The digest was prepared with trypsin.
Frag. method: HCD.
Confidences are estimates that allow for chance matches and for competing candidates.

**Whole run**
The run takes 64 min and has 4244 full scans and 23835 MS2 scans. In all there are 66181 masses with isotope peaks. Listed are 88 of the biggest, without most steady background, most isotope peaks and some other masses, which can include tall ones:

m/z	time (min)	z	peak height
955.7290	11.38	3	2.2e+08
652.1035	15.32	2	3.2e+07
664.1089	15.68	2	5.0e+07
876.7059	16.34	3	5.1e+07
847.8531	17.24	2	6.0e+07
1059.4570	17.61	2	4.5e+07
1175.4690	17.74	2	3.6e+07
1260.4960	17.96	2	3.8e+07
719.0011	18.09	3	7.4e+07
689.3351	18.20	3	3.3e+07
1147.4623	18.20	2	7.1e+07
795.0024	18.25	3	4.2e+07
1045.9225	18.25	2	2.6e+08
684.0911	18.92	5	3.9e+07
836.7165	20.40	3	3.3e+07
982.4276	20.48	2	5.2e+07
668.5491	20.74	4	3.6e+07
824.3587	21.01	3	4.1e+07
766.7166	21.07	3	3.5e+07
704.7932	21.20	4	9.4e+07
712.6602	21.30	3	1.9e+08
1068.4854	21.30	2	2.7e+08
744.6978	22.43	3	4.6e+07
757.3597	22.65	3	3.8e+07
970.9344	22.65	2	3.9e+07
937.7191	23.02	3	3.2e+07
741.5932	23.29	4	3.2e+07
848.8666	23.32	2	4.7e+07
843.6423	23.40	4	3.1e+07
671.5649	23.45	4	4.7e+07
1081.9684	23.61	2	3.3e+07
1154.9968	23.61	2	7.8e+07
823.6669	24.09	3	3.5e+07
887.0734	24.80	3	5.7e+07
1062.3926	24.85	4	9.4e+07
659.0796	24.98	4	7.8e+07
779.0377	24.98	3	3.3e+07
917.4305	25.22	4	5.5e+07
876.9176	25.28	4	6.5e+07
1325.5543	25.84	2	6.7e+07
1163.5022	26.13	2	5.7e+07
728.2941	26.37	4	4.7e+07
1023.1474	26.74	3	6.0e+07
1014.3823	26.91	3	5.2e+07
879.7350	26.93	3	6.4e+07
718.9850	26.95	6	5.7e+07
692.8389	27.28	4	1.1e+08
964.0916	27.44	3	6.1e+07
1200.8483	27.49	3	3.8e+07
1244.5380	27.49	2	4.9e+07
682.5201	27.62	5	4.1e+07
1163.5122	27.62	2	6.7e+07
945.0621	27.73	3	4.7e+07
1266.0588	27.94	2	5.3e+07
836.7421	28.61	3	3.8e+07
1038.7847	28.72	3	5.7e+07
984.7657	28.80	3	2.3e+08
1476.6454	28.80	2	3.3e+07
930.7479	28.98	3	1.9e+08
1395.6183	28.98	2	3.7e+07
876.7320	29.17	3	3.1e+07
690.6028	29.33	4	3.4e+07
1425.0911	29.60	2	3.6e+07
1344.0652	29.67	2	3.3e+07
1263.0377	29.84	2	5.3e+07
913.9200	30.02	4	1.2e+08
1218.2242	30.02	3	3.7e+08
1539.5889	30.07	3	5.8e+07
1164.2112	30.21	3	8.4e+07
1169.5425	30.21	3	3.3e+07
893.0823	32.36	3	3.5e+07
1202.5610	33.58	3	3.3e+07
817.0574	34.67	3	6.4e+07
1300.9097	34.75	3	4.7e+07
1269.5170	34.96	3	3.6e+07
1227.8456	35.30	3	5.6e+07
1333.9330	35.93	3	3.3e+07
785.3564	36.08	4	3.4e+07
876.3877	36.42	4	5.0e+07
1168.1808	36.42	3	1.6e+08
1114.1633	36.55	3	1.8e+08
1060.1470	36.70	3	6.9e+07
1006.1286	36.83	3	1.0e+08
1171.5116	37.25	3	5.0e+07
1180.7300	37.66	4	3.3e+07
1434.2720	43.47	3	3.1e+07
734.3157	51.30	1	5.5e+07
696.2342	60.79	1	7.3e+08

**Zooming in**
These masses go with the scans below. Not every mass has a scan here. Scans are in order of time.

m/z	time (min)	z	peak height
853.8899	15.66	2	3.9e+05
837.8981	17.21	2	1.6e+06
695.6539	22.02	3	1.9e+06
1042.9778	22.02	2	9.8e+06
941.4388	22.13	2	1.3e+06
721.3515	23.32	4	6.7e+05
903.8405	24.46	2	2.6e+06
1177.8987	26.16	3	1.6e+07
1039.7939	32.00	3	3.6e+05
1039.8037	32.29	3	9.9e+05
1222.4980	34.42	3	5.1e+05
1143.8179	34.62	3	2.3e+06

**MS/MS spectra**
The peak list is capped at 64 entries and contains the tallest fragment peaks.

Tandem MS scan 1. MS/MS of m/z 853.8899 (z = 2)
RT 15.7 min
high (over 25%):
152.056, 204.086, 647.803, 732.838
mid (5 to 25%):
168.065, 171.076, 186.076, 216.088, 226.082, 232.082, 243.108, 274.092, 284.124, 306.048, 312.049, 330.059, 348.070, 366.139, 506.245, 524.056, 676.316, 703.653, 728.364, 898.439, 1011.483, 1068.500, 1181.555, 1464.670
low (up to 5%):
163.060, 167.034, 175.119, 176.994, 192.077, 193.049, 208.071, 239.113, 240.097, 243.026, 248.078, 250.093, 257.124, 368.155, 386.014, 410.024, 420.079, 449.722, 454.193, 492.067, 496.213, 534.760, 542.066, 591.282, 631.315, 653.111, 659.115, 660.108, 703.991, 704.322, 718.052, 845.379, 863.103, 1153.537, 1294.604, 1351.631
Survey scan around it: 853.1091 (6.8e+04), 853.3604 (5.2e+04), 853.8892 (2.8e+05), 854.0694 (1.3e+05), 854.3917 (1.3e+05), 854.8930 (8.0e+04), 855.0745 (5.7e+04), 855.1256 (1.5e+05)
Assignments: 732.84 y16^2 | 647.80 y14^2 | 1464.67 y16 | 506.25 y11^2 | 1011.48 y11 | 243.11 b2 | 1181.56 y13 | 226.08 b2-NH3 | 1068.50 y12 | 728.36 y8 | 898.44 y10 | 284.12 internal P(ox)GP(ox) | 676.32 y15^2 | 1294.60 y14 | 1351.63 y15 | 175.12 y1 | 454.19 internal P(ox)GP(ox)P(ox)G | 591.28 y13^2 | 631.32 y7 | 449.72 y10^2 | 845.38 precursor-NH3^2 | 534.76 y12^2
Best candidate: NQP(ox)GP(ox)P(ox)GP(ox)P(ox)GPP(ox)GSAGAR (confidence 75%)

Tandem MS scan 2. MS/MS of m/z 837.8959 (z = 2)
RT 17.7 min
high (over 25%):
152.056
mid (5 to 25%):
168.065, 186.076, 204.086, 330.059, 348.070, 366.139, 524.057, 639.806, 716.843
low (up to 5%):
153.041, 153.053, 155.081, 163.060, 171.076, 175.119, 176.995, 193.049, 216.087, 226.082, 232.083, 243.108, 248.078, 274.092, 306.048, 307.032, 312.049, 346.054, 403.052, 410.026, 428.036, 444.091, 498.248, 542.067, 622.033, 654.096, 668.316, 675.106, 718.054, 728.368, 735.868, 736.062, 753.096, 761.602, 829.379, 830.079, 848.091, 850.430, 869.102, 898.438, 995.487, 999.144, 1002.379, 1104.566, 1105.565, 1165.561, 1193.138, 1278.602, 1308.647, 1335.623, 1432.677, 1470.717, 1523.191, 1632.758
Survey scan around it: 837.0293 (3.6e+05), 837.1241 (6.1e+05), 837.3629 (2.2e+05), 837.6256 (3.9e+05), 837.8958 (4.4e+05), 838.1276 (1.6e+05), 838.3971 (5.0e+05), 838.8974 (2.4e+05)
Assignments: 716.84 y16^2 | 639.81 y14^2 | 898.44 y10 | 1432.68 y16 | 498.25 y11^2 | 995.49 y11 | 1165.56 y13 | 226.08 b2-NH3 | 243.11 b2 | 668.32 y15^2 | 1278.60 y14 | 175.12 y1 | 728.37 y8 | 1335.62 y15 | 829.38 precursor-NH3^2
Best candidate: NQPGP(ox)P(ox)GPP(ox)GPP(ox)GSAGAR (confidence 35%)

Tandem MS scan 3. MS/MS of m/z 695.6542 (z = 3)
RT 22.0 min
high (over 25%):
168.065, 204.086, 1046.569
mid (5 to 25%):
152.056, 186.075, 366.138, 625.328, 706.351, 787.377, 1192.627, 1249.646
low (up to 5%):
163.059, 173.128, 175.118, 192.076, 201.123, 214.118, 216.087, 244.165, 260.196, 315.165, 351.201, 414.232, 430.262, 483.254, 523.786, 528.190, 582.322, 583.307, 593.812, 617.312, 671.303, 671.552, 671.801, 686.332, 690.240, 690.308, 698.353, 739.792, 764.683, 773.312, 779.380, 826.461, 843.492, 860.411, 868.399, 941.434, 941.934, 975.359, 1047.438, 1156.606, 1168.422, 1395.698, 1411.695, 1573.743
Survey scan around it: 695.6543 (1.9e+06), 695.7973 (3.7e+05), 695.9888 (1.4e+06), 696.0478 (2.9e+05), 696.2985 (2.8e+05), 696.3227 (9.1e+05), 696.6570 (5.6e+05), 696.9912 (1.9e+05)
Assignments: 204.09 oxonium HexNAc | 1046.57 Y1 | 168.07 oxonium HexNAc-2H2O | 186.08 oxonium HexNAc-H2O | 1192.63 Y1+Fuc | 366.14 oxonium HexHexNAc | 625.33 Y2^2 | 787.38 Y4^2 | 706.35 Y3^2 | 1249.65 Y2 | 528.19 oxonium Hex2HexNAc | 244.17 y2 | 1411.70 Y3 | 843.49 Y0 | 582.32 b6-H2O | 414.23 b4 | 1395.70 Y2+Fuc | 868.40 Y5^2 | 523.79 Y1^2 | 214.12 internal VN | 430.26 y4 | 173.13 a2 | 1573.74 Y4 | 201.12 b2 | 315.17 b3 | 483.25 b5-H2O | 698.35 Y2+Fuc^2 | 583.31 b6-NH3
Best candidate: TVN(HexNAc3Hex3Fuc1)VSVPK (confidence 90%)

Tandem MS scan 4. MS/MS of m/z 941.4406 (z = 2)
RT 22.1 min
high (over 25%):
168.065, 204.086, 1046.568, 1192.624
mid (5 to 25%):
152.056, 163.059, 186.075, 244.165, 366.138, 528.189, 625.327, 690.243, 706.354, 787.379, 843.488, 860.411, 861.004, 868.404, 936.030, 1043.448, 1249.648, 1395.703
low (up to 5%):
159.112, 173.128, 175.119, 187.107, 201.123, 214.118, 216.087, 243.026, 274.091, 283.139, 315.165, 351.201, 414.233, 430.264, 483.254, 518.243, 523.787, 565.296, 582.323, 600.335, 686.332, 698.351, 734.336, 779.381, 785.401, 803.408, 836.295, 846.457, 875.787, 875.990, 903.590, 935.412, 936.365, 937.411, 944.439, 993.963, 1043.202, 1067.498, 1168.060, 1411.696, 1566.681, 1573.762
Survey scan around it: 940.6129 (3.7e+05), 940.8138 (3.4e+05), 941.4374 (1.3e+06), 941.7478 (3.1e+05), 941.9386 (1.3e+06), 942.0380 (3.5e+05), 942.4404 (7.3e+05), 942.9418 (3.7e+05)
Assignments: 204.09 oxonium HexNAc | 1046.57 Y1 | 168.07 oxonium HexNAc-2H2O | 1192.62 Y1+Fuc | 366.14 oxonium HexHexNAc | 186.08 oxonium HexNAc-H2O | 625.33 Y2^2 | 787.38 Y4^2 | 1249.65 Y2 | 706.35 Y3^2 | 528.19 oxonium Hex2HexNAc | 244.17 y2 | 868.40 Y5^2 | 843.49 Y0 | 1395.70 Y2+Fuc | 582.32 b6-H2O | 414.23 b4 | 698.35 Y2+Fuc^2 | 1573.76 Y4 | 430.26 y4 | 483.25 b5-H2O | 1411.70 Y3 | 173.13 a2 | 214.12 internal VN | 315.17 b3 | 523.79 Y1^2 | 600.34 b6 | 187.11 internal VS | 201.12 b2 | 159.11 internal VS-CO
Best candidate: TVNVSVPK, glycosylated (about 1038 Da of glycan, composition uncertain) (confidence 90%)

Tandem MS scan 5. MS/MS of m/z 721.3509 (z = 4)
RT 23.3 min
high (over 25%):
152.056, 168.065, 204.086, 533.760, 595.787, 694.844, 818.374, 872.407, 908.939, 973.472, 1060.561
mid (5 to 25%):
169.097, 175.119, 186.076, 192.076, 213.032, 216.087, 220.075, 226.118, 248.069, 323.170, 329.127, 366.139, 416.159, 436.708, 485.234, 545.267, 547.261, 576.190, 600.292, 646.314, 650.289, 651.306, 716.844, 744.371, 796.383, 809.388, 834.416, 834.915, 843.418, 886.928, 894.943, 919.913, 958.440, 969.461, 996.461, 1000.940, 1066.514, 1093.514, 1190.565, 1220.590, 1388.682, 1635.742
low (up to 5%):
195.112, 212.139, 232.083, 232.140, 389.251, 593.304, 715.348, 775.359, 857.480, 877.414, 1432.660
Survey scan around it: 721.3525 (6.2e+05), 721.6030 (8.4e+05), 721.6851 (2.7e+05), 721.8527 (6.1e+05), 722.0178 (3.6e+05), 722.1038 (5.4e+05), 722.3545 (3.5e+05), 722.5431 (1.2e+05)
Assignments: 533.76 y10^2 | 818.37 y15-NH3^2 | 908.94 b16^2 | 872.41 y8 | 485.23 y9^2 | 969.46 y9 | 809.39 b7 | 843.42 b15^2 | 834.92 b15-H2O^2 M+1 | 1066.51 y10 | 834.42 b15-H2O^2 | 175.12 y1 | 169.10 internal PA | 545.27 y5 | 646.31 y6 | 744.37 b13^2 | 716.84 precursor-H2O^4 | 226.12 internal PQ | 436.71 y8^2 | 195.11 internal PP | 232.14 y2 | 775.36 y7
Best candidate: SPRPQQDPARPQEPTMPPPETPSEGR (confidence 90%)

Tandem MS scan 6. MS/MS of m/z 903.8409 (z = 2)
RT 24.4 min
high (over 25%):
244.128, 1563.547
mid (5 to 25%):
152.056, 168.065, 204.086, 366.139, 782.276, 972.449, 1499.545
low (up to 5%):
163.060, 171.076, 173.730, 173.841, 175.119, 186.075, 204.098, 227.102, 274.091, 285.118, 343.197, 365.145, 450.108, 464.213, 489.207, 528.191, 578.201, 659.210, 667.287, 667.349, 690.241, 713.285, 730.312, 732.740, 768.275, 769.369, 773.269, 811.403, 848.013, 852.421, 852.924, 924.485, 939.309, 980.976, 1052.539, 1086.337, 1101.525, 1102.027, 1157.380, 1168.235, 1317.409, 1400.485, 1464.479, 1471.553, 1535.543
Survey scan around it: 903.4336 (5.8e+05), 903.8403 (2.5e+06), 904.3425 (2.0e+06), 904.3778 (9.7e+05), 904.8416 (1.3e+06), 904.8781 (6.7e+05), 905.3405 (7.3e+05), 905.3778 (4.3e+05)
Assignments: 244.13 y2 | 1563.55 b13 | 782.28 b13^2 | 1499.55 b13-CH4SO | 227.10 y2-NH3 | 1464.48 b12 | 343.20 y3 | 1157.38 b10 | 732.74 b12^2 | 1535.54 a13 | 773.27 b13-H2O^2 | 1317.41 b11 | 939.31 b8 | 1086.34 b9 | 450.11 internal C(cam)C(cam)E | 578.20 b4 | 659.21 b11^2 | 1400.49 b12-CH4SO
Best candidate: KC(cam)C(cam)EGSC(cam)GM(ox)AC(cam)FVPQ (confidence 99%)

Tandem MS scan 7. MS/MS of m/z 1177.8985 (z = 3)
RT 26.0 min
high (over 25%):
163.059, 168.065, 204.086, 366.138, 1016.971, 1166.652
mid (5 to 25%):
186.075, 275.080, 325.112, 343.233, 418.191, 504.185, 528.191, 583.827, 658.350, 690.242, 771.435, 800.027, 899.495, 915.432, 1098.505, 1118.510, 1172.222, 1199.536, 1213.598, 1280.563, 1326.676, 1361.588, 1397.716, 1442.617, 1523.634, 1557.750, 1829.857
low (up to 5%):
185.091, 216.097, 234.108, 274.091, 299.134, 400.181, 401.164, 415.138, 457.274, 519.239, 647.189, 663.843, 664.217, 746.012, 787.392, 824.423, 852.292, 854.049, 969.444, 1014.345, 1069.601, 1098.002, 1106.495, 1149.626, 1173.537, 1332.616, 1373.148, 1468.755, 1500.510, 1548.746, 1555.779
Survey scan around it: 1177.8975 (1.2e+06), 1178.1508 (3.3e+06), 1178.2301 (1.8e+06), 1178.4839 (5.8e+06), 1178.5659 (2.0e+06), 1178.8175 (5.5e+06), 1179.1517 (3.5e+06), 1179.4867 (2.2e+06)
Assignments: no ion series assigned
Best candidate: unknown

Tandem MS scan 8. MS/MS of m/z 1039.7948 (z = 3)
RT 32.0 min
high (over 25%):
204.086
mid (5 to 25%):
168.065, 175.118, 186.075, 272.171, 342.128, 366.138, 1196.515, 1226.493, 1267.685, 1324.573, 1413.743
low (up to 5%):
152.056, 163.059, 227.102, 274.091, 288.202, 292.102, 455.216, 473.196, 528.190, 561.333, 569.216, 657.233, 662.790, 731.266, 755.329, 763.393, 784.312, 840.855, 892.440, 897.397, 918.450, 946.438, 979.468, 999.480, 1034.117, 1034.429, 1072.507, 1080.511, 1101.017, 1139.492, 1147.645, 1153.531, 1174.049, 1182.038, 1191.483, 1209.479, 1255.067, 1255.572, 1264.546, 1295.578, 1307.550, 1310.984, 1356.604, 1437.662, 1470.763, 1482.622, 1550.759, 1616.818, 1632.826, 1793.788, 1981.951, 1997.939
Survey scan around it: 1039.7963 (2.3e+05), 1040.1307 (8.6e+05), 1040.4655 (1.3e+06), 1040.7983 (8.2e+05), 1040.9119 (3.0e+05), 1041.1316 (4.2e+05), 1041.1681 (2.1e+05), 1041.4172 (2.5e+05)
Assignments: 1196.52 y11 | 1324.57 y12 | 342.13 internal PED | 175.12 y1 | 1226.49 b11 | 946.44 y17^2 | 561.33 y5 | 662.79 y12^2 | 979.47 y9 | 763.39 y7 | 1307.55 y12-NH3 | 1139.49 y10 | 1437.66 y13 | 1209.48 b11-NH3 | 1034.12 precursor-NH3^3 | 288.20 y2 | 455.22 internal PEDL | 473.20 b4 | 755.33 b7 | 1793.79 b16 | 1550.76 y14 | 892.44 y8
Best candidate: QEQSPNANNDQPEDLIQGC(cam)SESDSSVLR (confidence 99%)

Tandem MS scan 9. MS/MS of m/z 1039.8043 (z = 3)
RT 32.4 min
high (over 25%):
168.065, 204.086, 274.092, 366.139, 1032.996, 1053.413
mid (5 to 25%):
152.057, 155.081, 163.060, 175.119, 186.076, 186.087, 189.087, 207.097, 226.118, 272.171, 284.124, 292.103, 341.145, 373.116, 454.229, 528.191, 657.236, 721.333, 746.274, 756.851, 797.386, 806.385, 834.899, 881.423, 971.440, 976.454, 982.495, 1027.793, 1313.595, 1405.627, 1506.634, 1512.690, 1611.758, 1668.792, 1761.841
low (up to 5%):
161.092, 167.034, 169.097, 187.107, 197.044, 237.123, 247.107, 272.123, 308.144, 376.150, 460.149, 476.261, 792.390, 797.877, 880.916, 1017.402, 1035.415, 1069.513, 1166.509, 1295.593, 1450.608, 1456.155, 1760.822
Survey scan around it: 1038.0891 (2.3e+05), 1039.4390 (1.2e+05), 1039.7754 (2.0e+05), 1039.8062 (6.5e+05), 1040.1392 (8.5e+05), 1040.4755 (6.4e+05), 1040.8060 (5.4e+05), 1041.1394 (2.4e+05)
Assignments: 1053.41 y10 | 1033.00 b20^2 | 806.39 b15^2 | 1506.63 y15 | 756.85 b14^2 | 189.09 y2-H2O | 284.12 internal PAD | 1611.76 b15 | 341.15 internal GPAD | 373.12 internal PC(cam)D | 982.50 b9 | 207.10 y2 | 226.12 internal GPA | 976.45 b19^2 | 1512.69 b14 | 1313.60 b12 | 834.90 b16^2 | 797.39 b15-H2O^2 | 721.33 b13^2 | 1668.79 b16 | 1405.63 b27^2 | 797.88 b15-NH3^2 | 308.14 y3 | 1456.16 b28^2 | 1295.59 b12-H2O | 376.15 b3-H2O | 247.11 b2-H2O | 476.26 internal PHGAI | 237.12 a2 | 460.15 internal PC(cam)DS
Best candidate: YTELPHGAISEDQAVGPADIPC(cam)DSTGQTST (confidence 90%)

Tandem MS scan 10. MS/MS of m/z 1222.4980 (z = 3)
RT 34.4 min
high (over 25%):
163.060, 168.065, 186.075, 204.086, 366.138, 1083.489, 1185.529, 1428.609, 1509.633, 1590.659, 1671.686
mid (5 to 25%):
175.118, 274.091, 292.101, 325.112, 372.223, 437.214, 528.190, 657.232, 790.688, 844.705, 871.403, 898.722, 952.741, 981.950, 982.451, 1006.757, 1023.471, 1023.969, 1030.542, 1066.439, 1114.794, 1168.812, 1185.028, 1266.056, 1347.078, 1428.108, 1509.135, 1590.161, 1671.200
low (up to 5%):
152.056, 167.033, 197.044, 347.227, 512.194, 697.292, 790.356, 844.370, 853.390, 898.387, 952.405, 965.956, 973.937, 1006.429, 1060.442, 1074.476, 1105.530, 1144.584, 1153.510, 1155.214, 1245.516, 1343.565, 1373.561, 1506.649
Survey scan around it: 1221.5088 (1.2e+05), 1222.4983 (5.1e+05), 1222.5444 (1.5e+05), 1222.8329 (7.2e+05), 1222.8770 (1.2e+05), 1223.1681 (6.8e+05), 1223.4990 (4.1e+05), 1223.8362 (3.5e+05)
Assignments: 204.09 oxonium HexNAc | 1083.49 Y1^2 | 366.14 oxonium HexHexNAc | 168.07 oxonium HexNAc-2H2O | 1185.53 Y2^2 M+1 | 186.08 oxonium HexNAc-H2O | 1428.61 Y5^2 M+1 | 1266.06 Y3^2 | 175.12 y1 | 1347.08 Y4^2 | 1185.03 Y2^2 | 1428.11 Y5^2 | 898.72 Y4^3 M+1 | 844.71 Y3^3 M+1 | 952.74 Y5^3 M+1 | 982.45 Y0^2 M+1 | 437.21 y3 | 871.40 y6 | 790.69 Y2^3 M+1 | 528.19 oxonium Hex2HexNAc | 981.95 Y0^2 | 844.37 Y3^3 | 898.39 Y4^3 | 952.41 Y5^3 | 853.39 y6-H2O | 790.36 Y2^3 | 1074.48 b9-H2O
Best candidate: VWNSTFIEDYRDFDR plus an N-glycan near 1703 Da; its composition is open (confidence 90%)

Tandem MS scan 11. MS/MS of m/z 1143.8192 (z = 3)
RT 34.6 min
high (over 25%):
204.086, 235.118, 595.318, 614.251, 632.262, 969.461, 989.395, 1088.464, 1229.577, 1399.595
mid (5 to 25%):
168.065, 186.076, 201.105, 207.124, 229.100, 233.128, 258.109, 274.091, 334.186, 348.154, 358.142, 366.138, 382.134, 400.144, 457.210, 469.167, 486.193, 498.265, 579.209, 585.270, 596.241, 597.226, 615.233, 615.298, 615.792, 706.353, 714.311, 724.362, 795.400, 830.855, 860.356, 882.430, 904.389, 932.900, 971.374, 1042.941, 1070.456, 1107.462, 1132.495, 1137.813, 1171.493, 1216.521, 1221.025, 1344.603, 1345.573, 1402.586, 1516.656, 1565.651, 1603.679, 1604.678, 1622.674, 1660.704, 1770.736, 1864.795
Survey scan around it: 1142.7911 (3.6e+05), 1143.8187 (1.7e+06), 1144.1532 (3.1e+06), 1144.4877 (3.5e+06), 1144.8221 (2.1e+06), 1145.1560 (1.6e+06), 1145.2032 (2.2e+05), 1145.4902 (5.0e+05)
Assignments: 595.32 y6 | 235.12 internal PH | 632.26 b7 | 1229.58 y12 | 969.46 y10 | 1088.46 b11 | 989.40 b10 | 614.25 b7-H2O | 1399.60 y27^2 | 1660.70 y17 | 724.36 y7 | 358.14 internal PME | 932.90 y19^2 | 882.43 y9 | 1345.57 b13 | 1565.65 b15 | 830.86 y17^2 | 1042.94 y21^2 | 1171.49 y23^2 | 1516.66 y15 | 1864.80 y19 | 1216.52 b12 | 1137.81 precursor-H2O^3 | 1221.03 y24^2 | 1107.46 y22^2 | 795.40 y8 | 334.19 internal PHV | 457.21 internal PMEV | 1344.60 y13 | 615.23 b7-NH3 | 860.36 b9 | 498.27 y5 | 585.27 internal PMEVQ | 706.35 y7-H2O | 904.39 y18^2 | 1604.68 y16 M+1 | 714.31 internal PMEVQE | 400.14 b5-NH3 | 207.12 internal PH-CO | 1070.46 b11-H2O | 229.10 internal PM | 1603.68 y16 | 348.15 internal PYS | 201.11 internal PM-CO | 486.19 b6-H2O | 1402.59 b14 | 1622.67 b16 | 258.11 internal QE
Best candidate: QGSGSSQPMEVQEGYGFGSGDDPYSSAEPHVSGV (confidence 98%)

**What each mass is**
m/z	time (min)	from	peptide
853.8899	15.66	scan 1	NQP(ox)GP(ox)P(ox)GP(ox)P(ox)GPP(ox)GSAGAR (uncertain)
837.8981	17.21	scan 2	NQPGP(ox)P(ox)GPP(ox)GPP(ox)GSAGAR (only a guess)
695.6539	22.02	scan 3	TVN(HexNAc3Hex3Fuc1)VSVPK
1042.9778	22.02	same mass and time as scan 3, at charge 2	TVN(HexNAc3Hex3Fuc1)VSVPK
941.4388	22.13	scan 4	TVNVSVPK, glycosylated (about 1038 Da of glycan, composition uncertain)
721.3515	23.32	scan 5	SPRPQQDPARPQEPTMPPPETPSEGR
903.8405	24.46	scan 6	KC(cam)C(cam)EGSC(cam)GM(ox)AC(cam)FVPQ
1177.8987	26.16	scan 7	no label
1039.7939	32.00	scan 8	QEQSPNANNDQPEDLIQGC(cam)SESDSSVLR
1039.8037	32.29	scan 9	YTELPHGAISEDQAVGPADIPC(cam)DSTGQTST
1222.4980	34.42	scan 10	VWNSTFIEDYRDFDR with an N-glycan of about 1703 Da, composition not settled
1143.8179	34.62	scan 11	QGSGSSQPMEVQEGYGFGSGDDPYSSAEPHVSGV